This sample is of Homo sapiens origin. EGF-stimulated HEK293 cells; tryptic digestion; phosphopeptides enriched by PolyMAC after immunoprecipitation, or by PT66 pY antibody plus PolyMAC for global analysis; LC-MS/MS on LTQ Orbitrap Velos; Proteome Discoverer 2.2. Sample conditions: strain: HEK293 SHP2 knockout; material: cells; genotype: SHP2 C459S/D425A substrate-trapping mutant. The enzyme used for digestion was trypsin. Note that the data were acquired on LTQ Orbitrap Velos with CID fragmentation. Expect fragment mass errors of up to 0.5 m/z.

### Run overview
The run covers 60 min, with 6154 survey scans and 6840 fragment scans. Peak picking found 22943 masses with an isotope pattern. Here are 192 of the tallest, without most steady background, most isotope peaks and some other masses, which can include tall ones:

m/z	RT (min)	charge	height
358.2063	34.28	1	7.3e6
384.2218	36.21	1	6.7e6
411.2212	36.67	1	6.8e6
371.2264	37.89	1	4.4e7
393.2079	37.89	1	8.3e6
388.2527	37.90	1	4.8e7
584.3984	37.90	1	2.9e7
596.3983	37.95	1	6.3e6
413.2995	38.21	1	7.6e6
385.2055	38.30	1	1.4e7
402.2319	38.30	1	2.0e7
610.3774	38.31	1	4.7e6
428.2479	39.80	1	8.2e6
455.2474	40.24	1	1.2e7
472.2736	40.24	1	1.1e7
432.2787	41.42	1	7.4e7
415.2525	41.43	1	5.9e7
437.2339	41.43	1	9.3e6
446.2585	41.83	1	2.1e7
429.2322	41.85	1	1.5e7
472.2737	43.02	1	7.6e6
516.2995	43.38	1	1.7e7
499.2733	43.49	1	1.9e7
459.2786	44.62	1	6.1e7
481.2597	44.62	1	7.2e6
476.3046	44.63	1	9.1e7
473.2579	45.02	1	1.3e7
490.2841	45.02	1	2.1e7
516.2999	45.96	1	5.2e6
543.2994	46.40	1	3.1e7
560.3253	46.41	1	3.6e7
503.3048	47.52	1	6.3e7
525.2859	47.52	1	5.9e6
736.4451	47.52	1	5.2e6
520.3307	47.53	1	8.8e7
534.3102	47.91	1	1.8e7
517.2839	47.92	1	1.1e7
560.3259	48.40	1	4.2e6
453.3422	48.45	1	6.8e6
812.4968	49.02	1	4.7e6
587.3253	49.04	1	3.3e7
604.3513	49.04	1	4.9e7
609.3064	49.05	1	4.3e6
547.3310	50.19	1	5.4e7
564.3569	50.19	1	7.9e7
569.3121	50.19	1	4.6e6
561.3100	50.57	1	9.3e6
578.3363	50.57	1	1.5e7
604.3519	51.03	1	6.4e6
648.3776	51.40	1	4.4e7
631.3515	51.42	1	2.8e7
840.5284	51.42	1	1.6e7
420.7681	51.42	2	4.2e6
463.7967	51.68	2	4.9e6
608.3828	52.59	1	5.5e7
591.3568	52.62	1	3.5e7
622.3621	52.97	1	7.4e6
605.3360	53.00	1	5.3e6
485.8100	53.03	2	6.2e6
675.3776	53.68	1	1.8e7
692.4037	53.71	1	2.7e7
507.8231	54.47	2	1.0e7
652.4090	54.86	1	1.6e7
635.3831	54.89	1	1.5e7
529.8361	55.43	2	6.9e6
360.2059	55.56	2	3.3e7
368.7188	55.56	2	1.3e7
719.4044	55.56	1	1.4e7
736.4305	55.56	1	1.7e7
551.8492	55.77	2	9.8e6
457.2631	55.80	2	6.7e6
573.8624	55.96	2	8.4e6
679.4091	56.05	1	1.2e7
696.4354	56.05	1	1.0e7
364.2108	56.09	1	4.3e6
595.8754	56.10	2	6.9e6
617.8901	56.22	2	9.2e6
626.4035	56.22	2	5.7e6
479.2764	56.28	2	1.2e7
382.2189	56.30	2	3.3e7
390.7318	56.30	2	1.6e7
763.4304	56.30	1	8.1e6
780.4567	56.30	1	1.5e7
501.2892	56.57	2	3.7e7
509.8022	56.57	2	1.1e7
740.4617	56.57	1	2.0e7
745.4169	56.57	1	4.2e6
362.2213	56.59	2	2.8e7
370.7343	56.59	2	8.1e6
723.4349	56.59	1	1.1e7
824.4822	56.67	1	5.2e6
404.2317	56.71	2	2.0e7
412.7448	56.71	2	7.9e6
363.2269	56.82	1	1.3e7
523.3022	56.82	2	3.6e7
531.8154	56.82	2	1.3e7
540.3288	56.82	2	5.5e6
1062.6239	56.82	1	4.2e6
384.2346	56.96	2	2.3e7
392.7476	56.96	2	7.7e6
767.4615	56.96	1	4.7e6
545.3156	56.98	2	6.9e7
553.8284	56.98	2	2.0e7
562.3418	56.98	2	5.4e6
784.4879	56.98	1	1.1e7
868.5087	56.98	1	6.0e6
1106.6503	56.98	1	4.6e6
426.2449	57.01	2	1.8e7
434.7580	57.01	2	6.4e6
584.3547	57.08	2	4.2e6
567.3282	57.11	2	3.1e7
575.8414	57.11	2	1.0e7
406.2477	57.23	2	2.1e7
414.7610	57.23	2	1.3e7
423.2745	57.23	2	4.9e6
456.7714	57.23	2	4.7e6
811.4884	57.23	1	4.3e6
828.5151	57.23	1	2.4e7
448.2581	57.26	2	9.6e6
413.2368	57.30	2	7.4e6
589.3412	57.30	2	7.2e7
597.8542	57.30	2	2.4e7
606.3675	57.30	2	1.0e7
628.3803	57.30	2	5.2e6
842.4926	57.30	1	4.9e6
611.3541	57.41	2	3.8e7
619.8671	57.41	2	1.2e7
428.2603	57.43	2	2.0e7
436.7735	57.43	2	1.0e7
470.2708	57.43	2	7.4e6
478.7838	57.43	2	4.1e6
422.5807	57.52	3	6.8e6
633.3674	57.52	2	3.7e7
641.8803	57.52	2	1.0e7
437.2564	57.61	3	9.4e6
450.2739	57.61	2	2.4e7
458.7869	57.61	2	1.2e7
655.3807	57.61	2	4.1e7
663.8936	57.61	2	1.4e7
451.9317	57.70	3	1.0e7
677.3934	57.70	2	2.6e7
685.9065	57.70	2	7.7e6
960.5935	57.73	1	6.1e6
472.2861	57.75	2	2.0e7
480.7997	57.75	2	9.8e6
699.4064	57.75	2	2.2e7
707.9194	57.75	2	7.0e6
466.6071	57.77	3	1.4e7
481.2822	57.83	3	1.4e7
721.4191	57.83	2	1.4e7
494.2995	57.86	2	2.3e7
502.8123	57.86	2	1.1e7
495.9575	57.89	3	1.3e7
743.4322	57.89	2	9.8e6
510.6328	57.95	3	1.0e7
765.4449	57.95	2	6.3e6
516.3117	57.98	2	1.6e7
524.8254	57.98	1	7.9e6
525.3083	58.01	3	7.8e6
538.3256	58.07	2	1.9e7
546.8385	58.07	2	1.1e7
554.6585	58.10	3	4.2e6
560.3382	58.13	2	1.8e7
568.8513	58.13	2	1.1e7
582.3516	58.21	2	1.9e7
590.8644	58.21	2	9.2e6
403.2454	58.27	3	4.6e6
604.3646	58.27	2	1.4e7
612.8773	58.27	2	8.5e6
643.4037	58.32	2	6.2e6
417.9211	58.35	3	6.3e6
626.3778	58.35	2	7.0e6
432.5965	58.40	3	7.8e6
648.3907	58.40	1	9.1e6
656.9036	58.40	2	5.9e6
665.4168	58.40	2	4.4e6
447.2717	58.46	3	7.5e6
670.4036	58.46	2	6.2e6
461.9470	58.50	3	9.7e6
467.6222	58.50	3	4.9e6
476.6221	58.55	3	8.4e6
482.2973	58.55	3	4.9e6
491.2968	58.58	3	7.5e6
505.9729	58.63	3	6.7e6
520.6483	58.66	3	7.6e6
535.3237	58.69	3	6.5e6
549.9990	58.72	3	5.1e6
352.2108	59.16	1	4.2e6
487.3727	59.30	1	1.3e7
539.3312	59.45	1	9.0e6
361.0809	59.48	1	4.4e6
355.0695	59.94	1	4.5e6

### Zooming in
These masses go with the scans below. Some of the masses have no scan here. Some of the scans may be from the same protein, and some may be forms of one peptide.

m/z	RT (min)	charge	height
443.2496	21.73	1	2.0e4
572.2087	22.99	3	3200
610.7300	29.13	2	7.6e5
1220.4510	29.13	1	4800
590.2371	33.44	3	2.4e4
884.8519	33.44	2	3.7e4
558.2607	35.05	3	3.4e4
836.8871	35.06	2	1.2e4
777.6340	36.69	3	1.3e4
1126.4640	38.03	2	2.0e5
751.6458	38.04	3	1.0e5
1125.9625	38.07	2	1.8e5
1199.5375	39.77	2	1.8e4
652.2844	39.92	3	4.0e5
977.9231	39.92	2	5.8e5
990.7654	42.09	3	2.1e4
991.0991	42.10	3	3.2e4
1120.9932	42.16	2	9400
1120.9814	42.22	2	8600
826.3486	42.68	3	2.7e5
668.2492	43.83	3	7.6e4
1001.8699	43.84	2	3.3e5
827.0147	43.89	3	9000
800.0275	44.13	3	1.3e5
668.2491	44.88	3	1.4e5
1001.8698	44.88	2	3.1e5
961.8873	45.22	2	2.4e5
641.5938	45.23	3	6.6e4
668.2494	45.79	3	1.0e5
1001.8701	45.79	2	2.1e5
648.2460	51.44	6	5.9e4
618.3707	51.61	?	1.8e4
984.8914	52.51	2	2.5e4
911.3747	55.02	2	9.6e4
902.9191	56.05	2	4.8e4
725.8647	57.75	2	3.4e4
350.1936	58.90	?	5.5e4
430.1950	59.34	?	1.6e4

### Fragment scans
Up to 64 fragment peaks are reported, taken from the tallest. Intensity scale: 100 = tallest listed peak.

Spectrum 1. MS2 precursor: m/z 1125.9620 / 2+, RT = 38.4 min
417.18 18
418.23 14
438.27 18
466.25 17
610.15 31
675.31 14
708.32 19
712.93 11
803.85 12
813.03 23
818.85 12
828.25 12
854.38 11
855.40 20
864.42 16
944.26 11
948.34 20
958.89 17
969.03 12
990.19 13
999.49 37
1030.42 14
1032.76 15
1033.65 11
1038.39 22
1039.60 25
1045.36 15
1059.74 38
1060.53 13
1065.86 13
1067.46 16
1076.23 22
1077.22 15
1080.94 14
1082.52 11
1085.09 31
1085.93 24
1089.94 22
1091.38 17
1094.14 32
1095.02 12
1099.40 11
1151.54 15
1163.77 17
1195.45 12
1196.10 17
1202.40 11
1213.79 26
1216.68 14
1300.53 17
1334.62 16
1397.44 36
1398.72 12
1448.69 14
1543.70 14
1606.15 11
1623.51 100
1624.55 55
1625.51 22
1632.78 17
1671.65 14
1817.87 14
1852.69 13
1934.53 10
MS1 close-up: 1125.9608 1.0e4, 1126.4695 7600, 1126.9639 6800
Peptide candidates:
  GPVSGTEPEPVYSM(ox)EAADY(ph)R - 0.80
  GPVSGTEPEPVYS(ph)M(ox)EAADYR - 0.10
From: Src substrate cortactin (CTTN, Q14247)
Peaks accounted for (top candidate): {"y13": 1623.51, "y13 iso1": 1624.55, "y17^2": 999.49, "y11": 1397.44, "b7-H2O": 610.15, "y8": 1038.39, "y10 or b13": 1300.53, "y5": 675.31, "b12-H2O": 1195.45, "b9": 854.38}

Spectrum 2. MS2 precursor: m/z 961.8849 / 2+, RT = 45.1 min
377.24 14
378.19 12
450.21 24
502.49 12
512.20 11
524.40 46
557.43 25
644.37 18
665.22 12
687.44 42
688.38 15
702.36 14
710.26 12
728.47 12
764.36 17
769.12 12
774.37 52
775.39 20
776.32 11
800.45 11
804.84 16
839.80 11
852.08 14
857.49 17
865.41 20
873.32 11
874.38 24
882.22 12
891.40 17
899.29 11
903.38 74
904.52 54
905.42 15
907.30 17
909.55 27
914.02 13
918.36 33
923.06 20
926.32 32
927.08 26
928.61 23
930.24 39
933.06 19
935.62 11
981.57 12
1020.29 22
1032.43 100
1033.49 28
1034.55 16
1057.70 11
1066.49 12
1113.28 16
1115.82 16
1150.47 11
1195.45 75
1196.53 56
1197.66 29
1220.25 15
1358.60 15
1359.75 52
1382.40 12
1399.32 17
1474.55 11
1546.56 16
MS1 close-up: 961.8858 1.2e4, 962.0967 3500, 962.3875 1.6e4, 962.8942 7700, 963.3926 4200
Peptide candidates:
  GYNDDYYEESYFTTR - 0.99
From: Emerin (EMD, P50402)
Peaks accounted for: {"y8": 1032.43, "y9": 1195.45, "y7": 903.38, "y9 iso1": 1196.53, "y7 iso1": 904.52, "y6": 774.37, "y4": 524.40, "y5": 687.44, "y8 iso1": 1033.49, "b4": 450.21, "b7-NH3": 874.38, "b8": 1020.29, "y6 iso1": 775.39, "b11": 1399.32, "b7": 891.40, "b12": 1546.56, "y10": 1358.60, "y5 iso1": 688.38, "y13^2": 852.08, "y3": 377.24, "b11-NH3": 1382.40, "b6 or y11-H2O^2": 728.47, "b6-H2O": 710.26, "b7-H2O": 873.32}

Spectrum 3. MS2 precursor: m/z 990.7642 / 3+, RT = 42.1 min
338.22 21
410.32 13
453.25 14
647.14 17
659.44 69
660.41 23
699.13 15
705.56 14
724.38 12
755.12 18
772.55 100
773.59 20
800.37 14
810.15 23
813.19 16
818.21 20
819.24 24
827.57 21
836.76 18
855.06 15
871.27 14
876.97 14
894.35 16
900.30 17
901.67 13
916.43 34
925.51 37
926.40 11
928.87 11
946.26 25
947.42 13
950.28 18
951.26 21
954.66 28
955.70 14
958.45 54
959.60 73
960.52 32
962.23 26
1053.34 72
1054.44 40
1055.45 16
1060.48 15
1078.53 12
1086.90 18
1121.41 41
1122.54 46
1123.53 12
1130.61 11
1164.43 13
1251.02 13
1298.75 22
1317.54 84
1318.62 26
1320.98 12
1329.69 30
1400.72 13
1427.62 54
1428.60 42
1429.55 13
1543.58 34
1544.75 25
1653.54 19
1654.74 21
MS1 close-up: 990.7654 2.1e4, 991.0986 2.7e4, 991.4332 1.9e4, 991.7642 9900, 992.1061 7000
Peptide candidates:
  AELSY(ph)RGPVSGTEPEPVYSM(ox)EAADYR - 0.50
  AELS(ph)YRGPVSGTEPEPVYSM(ox)EAADYR - 0.45
From: Src substrate cortactin (CTTN, Q14247)
Peaks accounted for (top candidate): {"y13^2": 772.55, "y11": 1317.54, "y17^2": 959.60, "b9": 1053.34, "y11^2": 659.44, "b13": 1427.62, "y8": 958.45, "b10-H2O": 1122.54, "b13 iso1": 1428.60, "y9": 1121.41, "b9 iso1": 1054.44, "b17^2": 925.51, "y13": 1543.58, "y11 iso1": 1318.62, "y13 iso1": 1544.75, "b12": 1298.75, "b15 iso1": 1654.74, "y2": 338.22, "b15^2": 827.57, "b15": 1653.54, "y14^2": 836.76, "b6": 800.37, "y7": 871.27, "y3": 453.25, "y21^2": 1164.43, "y6": 724.38, "b10-H2O iso1": 1123.53}

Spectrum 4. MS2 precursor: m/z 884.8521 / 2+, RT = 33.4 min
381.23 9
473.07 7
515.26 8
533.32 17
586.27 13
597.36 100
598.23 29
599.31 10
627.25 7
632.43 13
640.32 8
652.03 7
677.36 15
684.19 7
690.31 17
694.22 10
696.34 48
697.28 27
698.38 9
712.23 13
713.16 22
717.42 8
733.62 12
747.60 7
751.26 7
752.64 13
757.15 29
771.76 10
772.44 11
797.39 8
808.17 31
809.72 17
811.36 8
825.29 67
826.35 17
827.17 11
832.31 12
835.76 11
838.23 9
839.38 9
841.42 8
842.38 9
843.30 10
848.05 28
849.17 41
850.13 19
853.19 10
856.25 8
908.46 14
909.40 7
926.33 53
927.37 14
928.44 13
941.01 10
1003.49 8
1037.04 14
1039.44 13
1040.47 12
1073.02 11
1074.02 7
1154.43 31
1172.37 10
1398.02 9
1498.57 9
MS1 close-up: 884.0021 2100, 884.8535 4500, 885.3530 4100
Peptide candidates:
  EQNY(ph)DLTEVSESM(ox)K - 0.99
From: Protein ecdysoneless homolog (ECD, O95905)
Peaks accounted for: {"y5": 597.36, "y7": 825.29, "y8": 926.33, "y6": 696.34, "y10": 1154.43, "y5 iso1": 598.23, "y6 iso1": 697.28, "b5-NH3": 713.16, "y7 iso1": 826.35, "y8 iso1": 927.37, "y9": 1039.44, "b5-H2O": 712.23, "b9": 1172.37, "b6": 843.30, "y3": 381.23, "y13-H2O^2": 811.36}

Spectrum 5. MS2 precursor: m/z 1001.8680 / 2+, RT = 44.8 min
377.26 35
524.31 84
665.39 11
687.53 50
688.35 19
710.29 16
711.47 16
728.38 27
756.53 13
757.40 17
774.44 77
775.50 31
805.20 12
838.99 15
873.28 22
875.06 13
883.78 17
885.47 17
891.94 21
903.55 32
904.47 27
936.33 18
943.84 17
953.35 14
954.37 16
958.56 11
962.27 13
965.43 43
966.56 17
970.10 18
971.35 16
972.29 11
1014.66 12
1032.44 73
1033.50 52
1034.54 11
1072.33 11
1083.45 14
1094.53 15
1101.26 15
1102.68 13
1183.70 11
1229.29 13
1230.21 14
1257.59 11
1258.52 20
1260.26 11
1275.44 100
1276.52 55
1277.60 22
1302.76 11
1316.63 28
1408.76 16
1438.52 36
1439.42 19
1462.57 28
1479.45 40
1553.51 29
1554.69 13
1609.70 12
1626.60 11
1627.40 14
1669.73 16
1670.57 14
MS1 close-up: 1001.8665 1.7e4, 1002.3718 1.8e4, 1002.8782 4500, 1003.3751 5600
Against scan 2, this peptide measures about 79.97 Da heavier. Shared peaks include scan 2's y3, y4, y5, y6, y7 and y8. Moved by the same mass: that scan's b7 to 971.35, b11 to 1479.45, b12 to 1626.60, y9 to 1275.44, y10 to 1438.52.
Peptide candidates:
  GYNDDYY(ph)EESYFTTR - 0.99
From: Emerin (EMD, P50402)
Peaks accounted for: {"y9": 1275.44, "y4": 524.31, "y6": 774.44, "y8": 1032.44, "y9 iso1": 1276.52, "y8 iso1": 1033.50, "y5": 687.53, "b11": 1479.45, "y10": 1438.52, "y3": 377.26, "y7": 903.55, "y6 iso1": 775.50, "y11": 1553.51, "b11-NH3": 1462.57, "b6": 728.38, "y13^2": 891.94, "y9-NH3": 1258.52, "y5 iso1": 688.35, "y10 iso1": 1439.42, "y6-NH3": 757.40, "y7-H2O": 885.47, "b7": 971.35, "b6-H2O": 710.29, "b7-NH3": 954.37, "b7-H2O": 953.35, "b8-NH3": 1083.45, "y11 iso1": 1554.69, "b9": 1229.29, "y9-H2O": 1257.59, "b7 iso1": 972.29, "b12": 1626.60}

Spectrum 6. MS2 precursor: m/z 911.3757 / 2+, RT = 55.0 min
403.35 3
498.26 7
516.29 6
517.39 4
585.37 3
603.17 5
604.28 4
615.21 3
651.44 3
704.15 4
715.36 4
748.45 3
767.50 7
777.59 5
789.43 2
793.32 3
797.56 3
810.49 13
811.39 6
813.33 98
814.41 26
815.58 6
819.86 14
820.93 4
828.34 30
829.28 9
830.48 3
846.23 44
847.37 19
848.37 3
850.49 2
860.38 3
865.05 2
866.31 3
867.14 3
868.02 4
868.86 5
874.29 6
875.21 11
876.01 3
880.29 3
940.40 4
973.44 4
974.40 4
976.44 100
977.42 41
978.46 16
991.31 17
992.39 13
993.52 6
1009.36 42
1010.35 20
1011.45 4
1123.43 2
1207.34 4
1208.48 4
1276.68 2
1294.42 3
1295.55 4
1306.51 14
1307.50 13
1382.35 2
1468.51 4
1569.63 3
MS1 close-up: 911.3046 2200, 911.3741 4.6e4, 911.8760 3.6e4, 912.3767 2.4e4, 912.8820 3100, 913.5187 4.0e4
Peptide candidates:
  SSLDLSY(ph)YPTSSSTSF - 0.98
From: Emerin (EMD, P50402)
Peaks accounted for: {"y9": 976.44, "y8": 813.33, "b7": 846.23, "b8": 1009.36, "y9 iso1": 977.42, "b7-H2O": 828.34, "y8 iso1": 814.41, "b8 iso1": 1010.35, "b7 iso1": 847.37, "b8-H2O": 991.31, "y11": 1306.51, "y11 iso1": 1307.50, "b8-H2O iso1": 992.39, "b7-H2O iso1": 829.28, "b5-H2O": 498.26, "b5": 516.29, "b6": 603.17, "b10": 1207.34, "b13": 1468.51, "b10 iso1": 1208.48, "b11": 1294.42, "y6": 615.21, "b6-H2O": 585.37, "b14": 1569.63}

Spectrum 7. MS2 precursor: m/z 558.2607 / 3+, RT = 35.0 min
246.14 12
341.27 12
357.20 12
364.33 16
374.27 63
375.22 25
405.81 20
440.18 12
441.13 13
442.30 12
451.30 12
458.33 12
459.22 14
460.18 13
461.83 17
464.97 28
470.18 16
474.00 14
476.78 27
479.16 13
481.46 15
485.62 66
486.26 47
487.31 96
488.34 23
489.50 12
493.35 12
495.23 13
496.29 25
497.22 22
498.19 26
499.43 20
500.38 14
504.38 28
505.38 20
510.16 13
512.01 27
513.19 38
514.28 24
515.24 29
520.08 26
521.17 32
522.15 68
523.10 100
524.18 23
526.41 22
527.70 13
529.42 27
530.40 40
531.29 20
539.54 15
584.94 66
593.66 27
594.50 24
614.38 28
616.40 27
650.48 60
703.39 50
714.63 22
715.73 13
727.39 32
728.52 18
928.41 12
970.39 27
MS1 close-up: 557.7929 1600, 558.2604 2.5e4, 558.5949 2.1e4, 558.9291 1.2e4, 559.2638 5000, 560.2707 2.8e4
Peptide candidates:
  ARQEELY(ph)SELQAR - 0.95
From: Plectin (PLEC, Q15149)
Peaks accounted for: {"y4": 487.31, "b7^2": 485.62, "b9-H2O^2": 584.94, "y3": 374.27, "b10^2": 650.48, "y6": 703.39, "y8^2": 530.40, "b6": 727.39, "b5": 614.38, "b7": 970.39, "b8^2": 529.42, "y5": 616.40, "y4 iso1": 488.34, "b11^2 or y11-H2O^2": 714.63, "b6 iso1": 728.52, "b6^2": 364.33, "y7^2": 474.00, "y3-NH3": 357.20, "y2": 246.14}

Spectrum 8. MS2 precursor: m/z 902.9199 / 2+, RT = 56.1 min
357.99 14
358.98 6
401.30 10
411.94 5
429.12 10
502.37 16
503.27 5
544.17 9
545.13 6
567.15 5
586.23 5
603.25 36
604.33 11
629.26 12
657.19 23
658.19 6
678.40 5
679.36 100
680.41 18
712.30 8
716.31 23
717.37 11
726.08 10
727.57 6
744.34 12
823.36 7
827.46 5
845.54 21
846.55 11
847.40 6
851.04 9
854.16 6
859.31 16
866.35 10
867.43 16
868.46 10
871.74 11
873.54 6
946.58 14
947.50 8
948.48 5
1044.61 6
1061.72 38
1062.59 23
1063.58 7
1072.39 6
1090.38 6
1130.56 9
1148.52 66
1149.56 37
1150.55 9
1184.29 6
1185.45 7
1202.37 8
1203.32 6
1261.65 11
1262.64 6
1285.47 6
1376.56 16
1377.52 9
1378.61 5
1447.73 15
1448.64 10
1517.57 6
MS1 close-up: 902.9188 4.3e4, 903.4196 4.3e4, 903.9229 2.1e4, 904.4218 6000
Peptide candidates:
  NY(ph)ADLSDTELTTLLR - 0.99
From: Emerin (EMD, P50402)
Peaks accounted for: {"y10": 1148.52, "y9": 1061.72, "y10 iso1": 1149.56, "y5": 603.25, "y6 or a6": 716.31, "y9 iso1": 1062.59, "b5": 657.19, "y7": 845.54, "b7": 859.31, "y4": 502.37, "y12": 1376.56, "y13": 1447.73, "b2": 357.99, "y8": 946.58, "a5": 629.26, "b6": 744.34, "y5 iso1": 604.33, "y7 iso1": 846.55, "y11": 1261.65, "y3": 401.30, "b3": 429.12, "y13 iso1": 1448.64, "b6-H2O": 726.08, "y12 iso1": 1377.52, "y10-H2O": 1130.56, "b4": 544.17, "y8 iso1": 947.50, "b10": 1202.37, "b10-NH3": 1185.45, "y9-NH3": 1044.61, "b10-H2O": 1184.29, "b11-H2O": 1285.47, "b10 iso1": 1203.32, "b5 iso1": 658.19, "b9-NH3": 1072.39, "y11 iso1": 1262.64, "b13": 1517.57, "y7-H2O": 827.46, "y5-NH3": 586.23, "y4 iso1": 503.27, "b3-NH3": 411.94}

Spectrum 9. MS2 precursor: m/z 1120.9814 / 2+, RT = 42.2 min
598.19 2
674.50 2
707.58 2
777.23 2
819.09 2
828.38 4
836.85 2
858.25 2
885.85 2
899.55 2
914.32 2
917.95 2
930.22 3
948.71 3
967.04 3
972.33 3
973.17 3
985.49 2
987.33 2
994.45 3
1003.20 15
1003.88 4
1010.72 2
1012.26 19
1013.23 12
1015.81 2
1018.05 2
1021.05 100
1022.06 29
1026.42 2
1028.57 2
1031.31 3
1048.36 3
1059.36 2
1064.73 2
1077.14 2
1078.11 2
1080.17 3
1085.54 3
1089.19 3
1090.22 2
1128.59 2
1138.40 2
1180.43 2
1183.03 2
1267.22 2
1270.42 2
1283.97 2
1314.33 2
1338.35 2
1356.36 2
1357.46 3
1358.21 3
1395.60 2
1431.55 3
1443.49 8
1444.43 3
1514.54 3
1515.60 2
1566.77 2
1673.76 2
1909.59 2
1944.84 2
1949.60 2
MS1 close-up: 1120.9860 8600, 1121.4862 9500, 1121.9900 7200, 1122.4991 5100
Peptide candidates:
  LSPPSSSAASS(ph)YSFSDLNSTR - 0.40
  LSPPSSSAASSY(ph)SFSDLNSTR - 0.35
  LSPPSSSAASSYS(ph)FSDLNSTR - 0.05
From: Emerin (EMD, P50402), if the peptide is right
Peaks accounted for (top candidate): {"y19^2": 1021.05, "y19-H2O^2": 1012.26, "y12": 1443.49, "b14-H2O": 1431.55, "y12 iso1": 1444.43, "y13": 1514.54, "y9": 1026.42, "y15^2": 836.85, "y11": 1356.36, "y13 iso1": 1515.60}

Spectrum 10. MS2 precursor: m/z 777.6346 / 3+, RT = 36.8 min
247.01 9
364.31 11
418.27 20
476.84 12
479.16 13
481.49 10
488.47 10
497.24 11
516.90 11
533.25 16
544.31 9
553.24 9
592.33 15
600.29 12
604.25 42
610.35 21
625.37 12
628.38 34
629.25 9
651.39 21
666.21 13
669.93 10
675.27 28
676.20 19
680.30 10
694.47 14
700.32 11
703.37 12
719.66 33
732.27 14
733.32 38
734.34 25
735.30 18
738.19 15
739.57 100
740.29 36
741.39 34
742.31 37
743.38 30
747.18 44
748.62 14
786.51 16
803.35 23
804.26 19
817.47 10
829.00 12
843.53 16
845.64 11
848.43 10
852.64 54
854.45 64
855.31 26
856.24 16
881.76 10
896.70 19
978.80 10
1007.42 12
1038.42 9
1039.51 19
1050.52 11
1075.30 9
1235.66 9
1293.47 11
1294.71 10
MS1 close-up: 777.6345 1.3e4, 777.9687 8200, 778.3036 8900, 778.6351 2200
Peptide candidates:
  GPVSGTEPEPVY(ph)SM(ox)EAADY(ph)R - 0.90
  GPVSGTEPEPVYS(ph)M(ox)EAADY(ph)R - 0.10
From: Src substrate cortactin (CTTN, Q14247)
Peaks accounted for (top candidate): {"y11^2": 739.57, "b9": 854.45, "y13^2": 852.64, "y4": 604.25, "b7": 628.38, "y5": 675.27, "b9 iso1": 855.31, "b7-H2O": 610.35, "y2": 418.27, "y17^2": 1039.51, "y3": 533.25, "y13-H2O^2": 843.53, "b15^2": 829.00, "b11": 1050.52, "b11-H2O^2": 516.90, "y8": 1038.42, "b7 iso1": 629.25}

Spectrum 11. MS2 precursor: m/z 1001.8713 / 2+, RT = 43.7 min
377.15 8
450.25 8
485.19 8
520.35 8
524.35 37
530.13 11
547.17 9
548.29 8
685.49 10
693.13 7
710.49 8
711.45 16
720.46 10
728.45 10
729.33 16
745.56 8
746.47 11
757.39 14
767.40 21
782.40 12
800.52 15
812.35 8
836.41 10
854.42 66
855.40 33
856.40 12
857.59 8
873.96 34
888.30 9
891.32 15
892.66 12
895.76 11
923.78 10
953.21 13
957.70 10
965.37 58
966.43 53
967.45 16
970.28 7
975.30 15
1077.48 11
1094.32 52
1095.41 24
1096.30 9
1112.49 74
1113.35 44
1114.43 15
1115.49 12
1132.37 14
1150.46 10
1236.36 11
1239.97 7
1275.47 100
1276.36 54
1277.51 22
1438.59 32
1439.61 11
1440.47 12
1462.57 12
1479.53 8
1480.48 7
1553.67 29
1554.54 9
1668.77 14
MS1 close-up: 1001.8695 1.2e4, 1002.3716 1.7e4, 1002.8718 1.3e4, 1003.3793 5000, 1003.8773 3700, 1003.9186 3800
The same precursor as scan 5. A modification may sit on another residue here, which would move the fragments between the two sites. Recurring here: scan 5's b6, b11, y3, y4, y9, y10 and y11.
Peptide candidates:
  GYNDDYYEESY(ph)FTTR - 0.99
From: Emerin (EMD, P50402)
Peaks accounted for: {"y9": 1275.47, "y8": 1112.49, "y6": 854.42, "y9 iso1": 1276.36, "y8 iso1": 1113.35, "y4": 524.35, "y6 iso1": 855.40, "y10": 1438.59, "y11": 1553.67, "y5": 767.40, "b7": 891.32, "y12": 1668.77, "b9-NH3": 1132.37, "b11-NH3": 1462.57, "y10 iso1": 1439.61, "b10": 1236.36, "b6": 728.45, "y6-H2O": 836.41, "b5-H2O": 547.17, "y11 iso1": 1554.54, "b11": 1479.53, "b4": 450.25, "y3": 377.15, "b11 iso1": 1480.48}

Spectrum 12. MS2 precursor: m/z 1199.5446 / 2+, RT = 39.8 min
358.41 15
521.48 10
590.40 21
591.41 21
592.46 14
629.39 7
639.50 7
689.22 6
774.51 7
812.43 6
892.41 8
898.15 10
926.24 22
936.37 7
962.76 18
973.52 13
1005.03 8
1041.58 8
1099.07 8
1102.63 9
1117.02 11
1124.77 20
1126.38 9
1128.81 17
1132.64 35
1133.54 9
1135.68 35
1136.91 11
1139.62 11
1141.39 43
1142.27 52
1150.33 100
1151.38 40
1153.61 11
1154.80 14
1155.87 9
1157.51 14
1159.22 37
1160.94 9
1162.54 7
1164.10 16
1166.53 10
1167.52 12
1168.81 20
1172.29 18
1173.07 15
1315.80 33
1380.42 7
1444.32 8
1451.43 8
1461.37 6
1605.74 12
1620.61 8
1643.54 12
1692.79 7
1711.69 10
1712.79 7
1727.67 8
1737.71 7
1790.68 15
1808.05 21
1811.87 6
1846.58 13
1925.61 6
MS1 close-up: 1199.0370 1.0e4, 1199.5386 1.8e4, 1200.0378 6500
Peptide candidates:
  RLSPPSSSAASSY(ph)SFSDLNSTR isolated at M+1 - 0.25
  RLSPPSSSAASSYS(ph)FSDLNSTR isolated at M+1 - 0.15
  RLSPPSSSAASS(ph)YSFSDLNSTR isolated at M+1 - 0.10
  RLS(ph)PPSSSAASSYSFSDLNSTR isolated at M+1 - 0.05
From: Emerin (EMD, P50402), if the peptide is right
Peaks accounted for (top candidate): {"y5": 590.40, "b17": 1808.05, "b12": 1128.81, "b15": 1605.74, "b11^2": 521.48, "b11": 1041.58, "b16": 1692.79, "y7-H2O": 774.51, "b8": 812.43}

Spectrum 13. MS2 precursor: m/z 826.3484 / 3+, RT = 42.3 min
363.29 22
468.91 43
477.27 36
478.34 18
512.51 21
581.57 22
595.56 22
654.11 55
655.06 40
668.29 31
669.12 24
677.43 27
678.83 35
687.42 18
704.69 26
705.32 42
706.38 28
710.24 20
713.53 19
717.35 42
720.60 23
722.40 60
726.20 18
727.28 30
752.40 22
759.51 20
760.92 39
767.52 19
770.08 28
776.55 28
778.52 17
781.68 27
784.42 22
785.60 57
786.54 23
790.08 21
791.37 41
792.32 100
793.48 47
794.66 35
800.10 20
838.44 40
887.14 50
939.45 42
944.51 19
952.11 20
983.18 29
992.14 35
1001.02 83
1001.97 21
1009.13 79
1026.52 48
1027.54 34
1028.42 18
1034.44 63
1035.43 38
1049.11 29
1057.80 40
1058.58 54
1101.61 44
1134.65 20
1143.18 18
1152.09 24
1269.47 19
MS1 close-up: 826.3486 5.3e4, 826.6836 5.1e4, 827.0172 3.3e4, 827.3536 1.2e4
Peptide candidates:
  RLS(ph)PPSSSAASSY(ph)SFSDLNSTR - 0.50
  RLSPPS(ph)SSAASSY(ph)SFSDLNSTR - 0.15
  RLSPPSS(ph)SAASSY(ph)SFSDLNSTR - 0.10
  RLS(ph)PPSSSAASS(ph)YSFSDLNSTR - 0.05
From: Emerin (EMD, P50402), if the peptide is right
Peaks accounted for (top candidate): {"y7": 792.32, "b18^2": 1001.02, "b19-H3PO4^2": 1009.13, "b10": 1034.44, "y12^2": 722.40, "b16^2": 887.14, "y9": 1026.52, "b20^2": 1101.61, "b10-H3PO4^2": 468.91, "y6": 705.32, "y8": 939.45, "b19^2": 1057.80, "b10 iso1": 1035.43, "y4": 477.27, "y11^2": 678.83, "y9 iso1": 1027.54, "b19-H2O^2": 1049.11, "b14^2": 770.08, "b13-H3PO4^2": 677.43, "b21^2 or y21-H2O^2": 1152.09, "y14-H2O^2": 784.42, "y3": 363.29, "b11-H3PO4^2": 512.51, "b18-H3PO4^2": 952.11, "y10": 1269.47, "b17^2": 944.51, "b13^2": 726.20, "y6-H2O": 687.42, "b21-H2O^2": 1143.18}

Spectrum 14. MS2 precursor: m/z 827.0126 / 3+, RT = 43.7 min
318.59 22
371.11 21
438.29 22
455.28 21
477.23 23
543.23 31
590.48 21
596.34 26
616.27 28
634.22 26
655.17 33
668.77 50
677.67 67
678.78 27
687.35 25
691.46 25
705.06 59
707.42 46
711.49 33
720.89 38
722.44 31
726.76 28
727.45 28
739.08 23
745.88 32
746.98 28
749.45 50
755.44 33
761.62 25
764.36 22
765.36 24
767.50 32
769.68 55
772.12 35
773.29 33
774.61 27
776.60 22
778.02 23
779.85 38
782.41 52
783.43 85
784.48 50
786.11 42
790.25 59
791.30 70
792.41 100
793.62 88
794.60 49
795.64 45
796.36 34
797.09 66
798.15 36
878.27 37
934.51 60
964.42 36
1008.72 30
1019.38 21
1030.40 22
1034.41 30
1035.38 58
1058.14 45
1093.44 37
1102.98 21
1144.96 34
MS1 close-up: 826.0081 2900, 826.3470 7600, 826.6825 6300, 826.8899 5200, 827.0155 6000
Peptide candidates:
  RLS(ph)PPSSSAASSYS(ph)FSDLNSTR isolated at M+2 - 0.25
  RLS(ph)PPSSSAASS(ph)YSFSDLNSTR isolated at M+2 - 0.15
  RLS(ph)PPSSSAASSY(ph)SFSDLNSTR isolated at M+2 - 0.10
  RLSPPS(ph)SSAASSYS(ph)FSDLNSTR isolated at M+2 - 0.05
From: Emerin (EMD, P50402), if the peptide is right
Peaks accounted for (top candidate): {"y7": 792.41, "b14^2": 769.68, "b7-H3PO4": 707.42, "b19^2": 1058.14, "b14-H3PO4^2": 720.89, "y12^2": 722.44, "b10": 1034.41, "y6-H2O": 687.35, "y4": 477.23, "b21-H3PO4^2": 1102.98, "y5": 590.48}

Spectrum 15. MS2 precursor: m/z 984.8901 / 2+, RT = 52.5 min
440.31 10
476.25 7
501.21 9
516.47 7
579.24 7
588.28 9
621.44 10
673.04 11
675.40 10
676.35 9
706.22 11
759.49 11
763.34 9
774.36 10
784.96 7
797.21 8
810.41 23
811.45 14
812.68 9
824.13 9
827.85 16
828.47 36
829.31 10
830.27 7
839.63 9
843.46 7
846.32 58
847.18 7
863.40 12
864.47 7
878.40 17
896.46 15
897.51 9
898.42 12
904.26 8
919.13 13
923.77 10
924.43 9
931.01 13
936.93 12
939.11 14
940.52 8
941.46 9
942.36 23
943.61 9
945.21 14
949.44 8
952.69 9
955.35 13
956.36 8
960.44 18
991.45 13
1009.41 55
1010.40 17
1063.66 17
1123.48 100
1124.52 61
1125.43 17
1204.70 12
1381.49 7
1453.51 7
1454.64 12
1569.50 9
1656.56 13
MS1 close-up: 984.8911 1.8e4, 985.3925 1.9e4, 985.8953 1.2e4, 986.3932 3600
Compared with scan 6, the neutral mass is about 147.03 Da heavier. Shared peaks include that scan's b5, b7, b8 and b14. Moved by the same mass: that scan's y8 to 960.44 (y9 here), y9 to 1123.48 (y10 here), y11 to 1453.51 (y12 here).
Peptide candidates:
  SSLDLSY(ph)YPTSSSTSFM(ox) - 0.95
From: Emerin (EMD, P50402)
Peaks accounted for: {"y10": 1123.48, "y10 iso1": 1124.52, "b7": 846.32, "b8": 1009.41, "b7-H2O": 828.47, "y9-H2O": 942.36, "y9": 960.44, "b8 iso1": 1010.40, "b15": 1656.56, "b8-H2O": 991.45, "y8": 863.40, "y6": 675.40, "b7-H2O iso1": 829.31, "b14": 1569.50, "y4": 501.21, "y5": 588.28, "y8 iso1": 864.47, "b7 iso1": 847.18, "b12": 1381.49, "y12": 1453.51, "b5": 516.47}

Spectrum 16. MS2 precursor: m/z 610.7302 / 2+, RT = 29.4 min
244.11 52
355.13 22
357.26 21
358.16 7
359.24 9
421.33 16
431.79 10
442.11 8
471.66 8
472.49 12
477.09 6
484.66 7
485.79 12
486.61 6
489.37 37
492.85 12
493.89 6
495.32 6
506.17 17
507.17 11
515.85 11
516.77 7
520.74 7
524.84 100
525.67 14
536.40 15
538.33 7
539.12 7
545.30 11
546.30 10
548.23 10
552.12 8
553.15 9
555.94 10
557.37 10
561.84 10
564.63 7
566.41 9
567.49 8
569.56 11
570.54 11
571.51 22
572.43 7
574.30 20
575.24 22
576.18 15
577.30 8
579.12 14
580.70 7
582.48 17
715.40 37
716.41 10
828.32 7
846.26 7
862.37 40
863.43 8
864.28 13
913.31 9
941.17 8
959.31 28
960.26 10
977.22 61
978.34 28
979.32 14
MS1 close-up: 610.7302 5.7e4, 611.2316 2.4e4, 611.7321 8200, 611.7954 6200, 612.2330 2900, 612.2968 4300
Peptide candidates:
  GDADM(ox)Y(ph)DLPK - 0.99
From: Emerin (EMD, P50402)
Peaks accounted for: {"y8^2": 524.84, "y7 or b8": 977.22, "b3 or y2": 244.11, "y6": 862.37, "y7^2": 489.37, "y5": 715.40, "b8-H2O or y7-H2O": 959.31, "y3": 357.26, "y9^2": 582.48, "b5": 506.17, "b7": 864.28, "y4": 472.49, "y5 iso1": 716.41, "y6^2": 431.79, "b4": 359.24, "y6 iso1": 863.43, "b7-H2O": 846.26}

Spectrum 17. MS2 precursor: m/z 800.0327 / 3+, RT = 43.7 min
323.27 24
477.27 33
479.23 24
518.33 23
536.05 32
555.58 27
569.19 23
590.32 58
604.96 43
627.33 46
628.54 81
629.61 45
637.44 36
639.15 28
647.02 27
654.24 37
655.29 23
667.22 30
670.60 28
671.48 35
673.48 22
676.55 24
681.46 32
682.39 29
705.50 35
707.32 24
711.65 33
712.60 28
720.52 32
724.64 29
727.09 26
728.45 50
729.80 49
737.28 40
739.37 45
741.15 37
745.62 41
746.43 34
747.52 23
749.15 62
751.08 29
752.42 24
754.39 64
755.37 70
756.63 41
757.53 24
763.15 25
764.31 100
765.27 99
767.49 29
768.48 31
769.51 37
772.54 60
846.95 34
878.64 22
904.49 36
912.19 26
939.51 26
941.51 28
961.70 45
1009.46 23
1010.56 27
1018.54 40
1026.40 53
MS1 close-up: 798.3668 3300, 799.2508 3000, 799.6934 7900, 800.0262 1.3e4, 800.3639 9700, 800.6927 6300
Peptide candidates:
  RLS(ph)PPSSSAASSYSFSDLNSTR isolated at M+1 - 0.40
  RLSPPSSS(ph)AASSYSFSDLNSTR isolated at M+1 - 0.15
  RLSPPS(ph)SSAASSYSFSDLNSTR isolated at M+1 - 0.10
  RLSPPSS(ph)SAASSYSFSDLNSTR isolated at M+1 - 0.10
From: Emerin (EMD, P50402), if the peptide is right
Peaks accounted for (top candidate): {"b15-H3PO4^2": 754.39, "y5": 590.32, "y9": 1026.40, "b14^2": 729.80, "b12^2": 604.96, "b17^2": 904.49, "b13-H3PO4^2": 637.44, "y6": 705.50, "b16^2": 846.95, "y4": 477.27, "y11^2": 639.15, "b18-H3PO4^2": 912.19, "y8": 939.51, "b7-H3PO4": 707.32, "y12-H2O^2": 673.48}

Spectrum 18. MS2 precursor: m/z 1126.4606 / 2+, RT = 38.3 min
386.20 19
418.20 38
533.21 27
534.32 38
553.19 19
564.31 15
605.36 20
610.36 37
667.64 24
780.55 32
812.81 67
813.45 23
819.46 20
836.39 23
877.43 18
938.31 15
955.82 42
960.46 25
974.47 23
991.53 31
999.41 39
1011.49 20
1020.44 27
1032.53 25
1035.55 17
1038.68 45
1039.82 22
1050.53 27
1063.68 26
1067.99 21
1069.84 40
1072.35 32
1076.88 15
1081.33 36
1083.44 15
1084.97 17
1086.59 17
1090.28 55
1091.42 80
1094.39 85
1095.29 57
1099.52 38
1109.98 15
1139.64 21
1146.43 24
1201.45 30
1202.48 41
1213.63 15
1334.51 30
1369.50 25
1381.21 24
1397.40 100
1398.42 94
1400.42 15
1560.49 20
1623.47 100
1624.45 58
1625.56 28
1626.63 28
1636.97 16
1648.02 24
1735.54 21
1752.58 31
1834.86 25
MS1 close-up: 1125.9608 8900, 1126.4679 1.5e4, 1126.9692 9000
Peptide candidates:
  GPVSGTEPEPVYSM(ox)EAADY(ph)R isolated at M+1 - 0.90
  GPVSGTEPEPVYS(ph)M(ox)EAADYR isolated at M+1 - 0.05
From: Src substrate cortactin (CTTN, Q14247)
Peaks accounted for (top candidate): {"y11": 1397.40, "y13": 1623.47, "y11 iso1": 1398.42, "y13^2": 812.81, "y13 iso1": 1624.45, "y16^2": 955.82, "y17^2": 999.41, "y2": 418.20, "b7-H2O": 610.36, "y14": 1752.58, "y9": 1201.45, "b11": 1050.53, "y8-H2O": 1020.44, "y3": 533.21, "b11-H2O": 1032.53, "b9-H2O": 836.39, "y14-NH3": 1735.54, "b12": 1213.63}

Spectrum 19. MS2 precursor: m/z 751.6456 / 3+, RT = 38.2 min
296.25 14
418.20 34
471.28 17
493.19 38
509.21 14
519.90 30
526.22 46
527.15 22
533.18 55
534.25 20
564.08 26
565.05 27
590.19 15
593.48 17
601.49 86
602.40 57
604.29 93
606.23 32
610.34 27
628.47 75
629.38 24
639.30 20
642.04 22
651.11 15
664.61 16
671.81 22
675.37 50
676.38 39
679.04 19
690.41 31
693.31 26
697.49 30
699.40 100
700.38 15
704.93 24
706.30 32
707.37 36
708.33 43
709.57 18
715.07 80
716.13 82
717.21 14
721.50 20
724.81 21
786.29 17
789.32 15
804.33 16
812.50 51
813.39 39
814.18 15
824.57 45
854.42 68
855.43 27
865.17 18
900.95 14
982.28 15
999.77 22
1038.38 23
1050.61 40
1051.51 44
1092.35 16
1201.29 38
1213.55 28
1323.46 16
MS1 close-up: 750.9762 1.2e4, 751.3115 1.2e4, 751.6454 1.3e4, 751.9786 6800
Peptide candidates:
  GPVSGTEPEPVYSM(ox)EAADY(ph)R isolated at M+2 - 0.99
From: Src substrate cortactin (CTTN, Q14247)
Peaks accounted for: {"y11^2": 699.40, "y4": 604.29, "y9^2": 601.49, "b7": 628.47, "b9": 854.42, "y3": 533.18, "y13^2": 812.50, "y5": 675.37, "b11^2": 526.22, "b16^2": 824.57, "b11": 1050.61, "b8-H2O": 707.37, "y2": 418.20, "y8^2": 519.90, "b12": 1213.55, "b9 iso1": 855.43, "b7-H2O": 610.34, "b7 iso1": 629.38, "y8": 1038.38, "y17^2": 999.77, "b13-H2O^2 or y10-H2O^2": 642.04, "b14^2": 724.81, "y3 iso1": 534.25, "a6": 471.28, "y6-H2O": 786.29, "y6": 804.33, "b15^2": 789.32, "b13^2 or y10^2": 651.11}

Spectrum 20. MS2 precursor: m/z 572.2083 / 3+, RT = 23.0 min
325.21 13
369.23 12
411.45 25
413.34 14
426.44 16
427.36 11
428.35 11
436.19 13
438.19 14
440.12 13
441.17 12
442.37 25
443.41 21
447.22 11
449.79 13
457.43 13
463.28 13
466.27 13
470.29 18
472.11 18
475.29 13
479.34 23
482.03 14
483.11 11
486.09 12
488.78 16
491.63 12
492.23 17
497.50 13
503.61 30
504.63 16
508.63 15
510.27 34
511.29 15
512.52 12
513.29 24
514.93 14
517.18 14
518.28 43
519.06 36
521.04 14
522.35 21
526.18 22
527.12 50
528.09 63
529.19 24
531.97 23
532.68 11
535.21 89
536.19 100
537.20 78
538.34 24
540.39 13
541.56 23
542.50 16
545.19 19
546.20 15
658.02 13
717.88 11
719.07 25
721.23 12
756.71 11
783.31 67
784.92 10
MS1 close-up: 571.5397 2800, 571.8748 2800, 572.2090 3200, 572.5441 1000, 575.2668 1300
Peptide candidates: no reliable match

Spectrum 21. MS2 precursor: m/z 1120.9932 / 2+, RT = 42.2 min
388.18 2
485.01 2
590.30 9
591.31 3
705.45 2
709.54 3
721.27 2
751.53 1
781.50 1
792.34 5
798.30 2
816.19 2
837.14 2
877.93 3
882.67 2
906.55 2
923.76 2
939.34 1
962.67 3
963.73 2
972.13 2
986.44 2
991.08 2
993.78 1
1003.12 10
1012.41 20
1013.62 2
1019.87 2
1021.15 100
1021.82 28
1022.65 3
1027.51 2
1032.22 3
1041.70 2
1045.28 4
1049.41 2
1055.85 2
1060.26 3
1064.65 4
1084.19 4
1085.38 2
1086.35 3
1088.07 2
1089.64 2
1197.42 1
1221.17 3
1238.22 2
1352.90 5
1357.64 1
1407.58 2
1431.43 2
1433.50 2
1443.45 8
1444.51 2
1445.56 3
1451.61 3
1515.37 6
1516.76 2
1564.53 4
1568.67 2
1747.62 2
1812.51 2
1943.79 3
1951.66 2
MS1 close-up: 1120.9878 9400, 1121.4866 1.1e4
Peptide candidates:
  LSPPSSSAASSY(ph)SFSDLNSTR - 0.65
  LSPPSSSAASS(ph)YSFSDLNSTR - 0.15
  LSPPSSSAAS(ph)SYSFSDLNSTR - 0.10
From: Emerin (EMD, P50402)
Peaks accounted for (top candidate): {"y19^2": 1021.15, "y19-H2O^2 or y19-NH3^2": 1012.41, "y5": 590.30, "y12": 1443.45, "y7": 792.34, "y20^2": 1064.65, "y18": 1943.79, "y5 iso1": 591.31, "y12 iso1": 1444.51, "y15^2": 837.14}

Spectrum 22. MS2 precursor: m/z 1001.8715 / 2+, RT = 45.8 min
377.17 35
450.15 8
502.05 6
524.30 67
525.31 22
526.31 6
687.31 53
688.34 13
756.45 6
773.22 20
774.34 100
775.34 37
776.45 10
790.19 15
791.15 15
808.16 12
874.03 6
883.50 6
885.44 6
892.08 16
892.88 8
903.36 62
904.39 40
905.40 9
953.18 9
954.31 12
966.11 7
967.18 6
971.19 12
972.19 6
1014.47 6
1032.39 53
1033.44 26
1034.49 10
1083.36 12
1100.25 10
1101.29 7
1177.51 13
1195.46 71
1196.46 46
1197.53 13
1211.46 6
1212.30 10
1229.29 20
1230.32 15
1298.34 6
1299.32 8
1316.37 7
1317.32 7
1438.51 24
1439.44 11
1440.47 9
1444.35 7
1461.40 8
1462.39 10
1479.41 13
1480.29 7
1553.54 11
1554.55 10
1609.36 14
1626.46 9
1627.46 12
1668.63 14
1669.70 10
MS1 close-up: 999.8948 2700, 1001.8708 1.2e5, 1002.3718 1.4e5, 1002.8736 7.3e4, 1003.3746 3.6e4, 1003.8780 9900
Same precursor as scan 11, but 2 min later. A modification may sit on another residue here, which would move the fragments between the two sites. Shared peaks include scan 11's b4, b11, y3, y4, y10, y11 and y12.
Peptide candidates:
  GYNDDY(ph)YEESYFTTR - 0.99
From: Emerin (EMD, P50402)
Peaks accounted for: {"y6": 774.34, "y9": 1195.46, "y4": 524.30, "y7": 903.36, "y8": 1032.39, "y5": 687.31, "y9 iso1": 1196.46, "y7 iso1": 904.39, "y6 iso1": 775.34, "y3": 377.17, "y8 iso1": 1033.44, "y10": 1438.51, "y4 iso1": 525.31, "b9": 1229.29, "y13^2": 892.08, "b6-NH3": 791.15, "b6-H2O": 790.19, "b9 iso1": 1230.32, "y12": 1668.63, "y9-H2O": 1177.51, "y5 iso1": 688.34, "b11": 1479.41, "b6": 808.16, "b7-NH3": 954.31, "b7": 971.19, "y11": 1553.54, "y10 iso1": 1439.44, "b8": 1100.25, "b11-NH3": 1462.39, "b9-NH3": 1212.30, "y11 iso1": 1554.55, "y12 iso1": 1669.70, "b7-H2O": 953.18, "b12": 1626.46, "b4": 450.15, "b10-NH3": 1299.32, "b11-H2O": 1461.40, "b10": 1316.37, "b8 iso1": 1101.29, "b11 iso1": 1480.29, "b10 iso1": 1317.32, "b10-H2O": 1298.34, "y6-H2O": 756.45, "y8-H2O": 1014.47, "b7 iso1": 972.19, "y7-H2O": 885.44, "b9-H2O": 1211.46}

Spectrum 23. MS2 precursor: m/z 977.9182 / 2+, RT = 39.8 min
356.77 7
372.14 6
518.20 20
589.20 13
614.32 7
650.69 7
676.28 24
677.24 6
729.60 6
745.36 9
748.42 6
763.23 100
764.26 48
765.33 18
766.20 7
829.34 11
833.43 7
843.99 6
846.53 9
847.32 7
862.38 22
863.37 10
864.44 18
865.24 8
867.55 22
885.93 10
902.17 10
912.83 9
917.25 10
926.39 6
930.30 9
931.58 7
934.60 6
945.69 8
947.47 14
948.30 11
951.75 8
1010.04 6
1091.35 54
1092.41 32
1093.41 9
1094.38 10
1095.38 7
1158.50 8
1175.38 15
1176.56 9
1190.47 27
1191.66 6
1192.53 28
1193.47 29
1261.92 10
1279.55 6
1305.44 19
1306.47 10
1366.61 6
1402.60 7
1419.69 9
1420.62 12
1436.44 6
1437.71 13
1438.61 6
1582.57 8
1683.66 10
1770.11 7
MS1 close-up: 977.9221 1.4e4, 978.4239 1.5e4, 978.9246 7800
Peptide candidates:
  NASTFEDVTQVSSAY(ph)QK - 0.99
From: Src substrate cortactin (CTTN, Q14247)
Peaks accounted for: {"y6": 763.23, "y9": 1091.35, "y6 iso1": 764.26, "y9 iso1": 1092.41, "b11": 1192.53, "y10": 1190.47, "y5": 676.28, "y7": 862.38, "y3": 518.20, "y11": 1305.44, "b7": 765.33, "b8": 864.44, "b9-H2O": 947.47, "y4": 589.20, "b14": 1437.71, "b14-NH3": 1420.62, "y11 iso1": 1306.47, "y7 iso1": 863.37, "y6-H2O": 745.36, "b14-H2O": 1419.69, "b8 iso1": 865.24, "b7 iso1": 766.20, "b14 iso1": 1438.61, "y5 iso1": 677.24, "b12": 1279.55, "y10 iso1": 1191.66, "b13": 1366.61, "b7-NH3": 748.42}

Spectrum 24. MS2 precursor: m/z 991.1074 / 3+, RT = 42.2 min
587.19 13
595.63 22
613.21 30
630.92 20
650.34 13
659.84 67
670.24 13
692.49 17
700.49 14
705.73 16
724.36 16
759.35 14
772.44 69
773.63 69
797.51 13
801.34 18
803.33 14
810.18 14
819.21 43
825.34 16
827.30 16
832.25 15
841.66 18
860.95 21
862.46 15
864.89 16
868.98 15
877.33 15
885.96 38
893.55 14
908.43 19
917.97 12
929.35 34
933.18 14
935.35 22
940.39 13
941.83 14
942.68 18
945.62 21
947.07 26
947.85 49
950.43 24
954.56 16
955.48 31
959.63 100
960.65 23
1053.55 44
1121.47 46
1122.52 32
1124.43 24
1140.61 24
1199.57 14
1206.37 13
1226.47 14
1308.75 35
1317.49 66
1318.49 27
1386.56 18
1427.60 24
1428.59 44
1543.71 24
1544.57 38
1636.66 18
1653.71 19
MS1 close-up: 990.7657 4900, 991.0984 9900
Peptide candidates:
  AELS(ph)YRGPVSGTEPEPVYSM(ox)EAADYR isolated at M+1 - 0.45
  AELSY(ph)RGPVSGTEPEPVYSM(ox)EAADYR isolated at M+1 - 0.35
From: Src substrate cortactin (CTTN, Q14247)
Peaks accounted for (top candidate): {"y17^2": 959.63, "y13^2": 772.44, "y11 or b24^2": 1317.49, "y9": 1121.47, "b9": 1053.55, "y12-H2O": 1428.59, "y9 iso1": 1122.52, "b9-H3PO4": 955.48, "b13": 1427.60, "y17-H2O^2": 950.43, "y13": 1543.71, "b10": 1140.61, "b15": 1653.71, "b15^2 or b16-H3PO4^2": 827.30, "b8": 954.56, "y6": 724.36, "b7-H3PO4": 759.35, "y8-H2O": 940.39}

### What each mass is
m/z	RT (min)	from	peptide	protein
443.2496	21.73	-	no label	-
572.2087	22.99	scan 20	no label	-
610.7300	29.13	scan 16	GDADM(ox)Y(ph)DLPK	EMD
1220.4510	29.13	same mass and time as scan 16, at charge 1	GDADM(ox)Y(ph)DLPK	EMD
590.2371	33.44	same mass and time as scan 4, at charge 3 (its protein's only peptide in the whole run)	EQNY(ph)DLTEVSESM(ox)K	ECD (rests on one peptide)
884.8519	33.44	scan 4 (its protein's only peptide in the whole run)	EQNY(ph)DLTEVSESM(ox)K	ECD (rests on one peptide)
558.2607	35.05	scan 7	ARQEELY(ph)SELQAR	PLEC
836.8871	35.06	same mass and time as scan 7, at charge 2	ARQEELY(ph)SELQAR	PLEC
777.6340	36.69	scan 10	GPVSGTEPEPVY(ph)SM(ox)EAADY(ph)R (site uncertain)	CTTN
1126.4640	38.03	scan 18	GPVSGTEPEPVYSM(ox)EAADY(ph)R isolated at M+1 (site uncertain)	CTTN
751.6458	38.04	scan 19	GPVSGTEPEPVYSM(ox)EAADY(ph)R isolated at M+2	CTTN
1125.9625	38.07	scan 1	GPVSGTEPEPVYSM(ox)EAADY(ph)R (site uncertain)	CTTN
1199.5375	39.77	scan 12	RLSPPSSSAASSY(ph)SFSDLNSTR isolated at M+1 (only a guess)	EMD, if the peptide is right
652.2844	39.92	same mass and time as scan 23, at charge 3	NASTFEDVTQVSSAY(ph)QK	CTTN
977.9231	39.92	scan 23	NASTFEDVTQVSSAY(ph)QK	CTTN
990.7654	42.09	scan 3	AELSY(ph)RGPVSGTEPEPVYSM(ox)EAADYR (site uncertain)	CTTN
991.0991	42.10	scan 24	AELS(ph)YRGPVSGTEPEPVYSM(ox)EAADYR isolated at M+1 (site uncertain)	CTTN
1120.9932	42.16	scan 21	LSPPSSSAASSY(ph)SFSDLNSTR (site uncertain)	EMD
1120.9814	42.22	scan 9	LSPPSSSAASS(ph)YSFSDLNSTR (only a guess)	EMD, if the peptide is right
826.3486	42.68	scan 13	RLS(ph)PPSSSAASSY(ph)SFSDLNSTR (uncertain)	EMD, if the peptide is right
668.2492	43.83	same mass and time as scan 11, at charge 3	GYNDDYYEESY(ph)FTTR	EMD
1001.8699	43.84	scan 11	GYNDDYYEESY(ph)FTTR	EMD
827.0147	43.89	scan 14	RLS(ph)PPSSSAASSYS(ph)FSDLNSTR isolated at M+2 (only a guess)	EMD, if the peptide is right
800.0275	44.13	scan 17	RLS(ph)PPSSSAASSYSFSDLNSTR isolated at M+1 (only a guess)	EMD, if the peptide is right
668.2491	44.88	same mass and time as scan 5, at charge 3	GYNDDYY(ph)EESYFTTR	EMD
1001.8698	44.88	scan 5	GYNDDYY(ph)EESYFTTR	EMD
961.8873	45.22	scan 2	GYNDDYYEESYFTTR	EMD
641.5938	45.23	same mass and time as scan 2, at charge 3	GYNDDYYEESYFTTR	EMD
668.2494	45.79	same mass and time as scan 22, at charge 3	GYNDDY(ph)YEESYFTTR	EMD
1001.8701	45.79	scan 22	GYNDDY(ph)YEESYFTTR	EMD
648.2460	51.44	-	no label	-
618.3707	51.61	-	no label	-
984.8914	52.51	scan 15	SSLDLSY(ph)YPTSSSTSFM(ox)	EMD
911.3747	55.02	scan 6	SSLDLSY(ph)YPTSSSTSF	EMD
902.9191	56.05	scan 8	NY(ph)ADLSDTELTTLLR	EMD
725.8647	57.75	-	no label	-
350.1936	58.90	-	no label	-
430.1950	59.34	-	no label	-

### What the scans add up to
- Scans 1, 3, 10, 18, 19, 23 and 24: 3 peptides of Src substrate cortactin (CTTN, Q14247). These scans cover residues 320-336 and 429-454 of its 550 residues.
- Scans 2, 5, 6, 8, 11, 15, 16, 21 and 22: 6 peptides of Emerin (EMD, P50402). These scans cover residues 3-17, 48-78, 89-103 and 175-191 of its 254 residues. Scans 9, 12, 13, 14 and 17 may belong here too.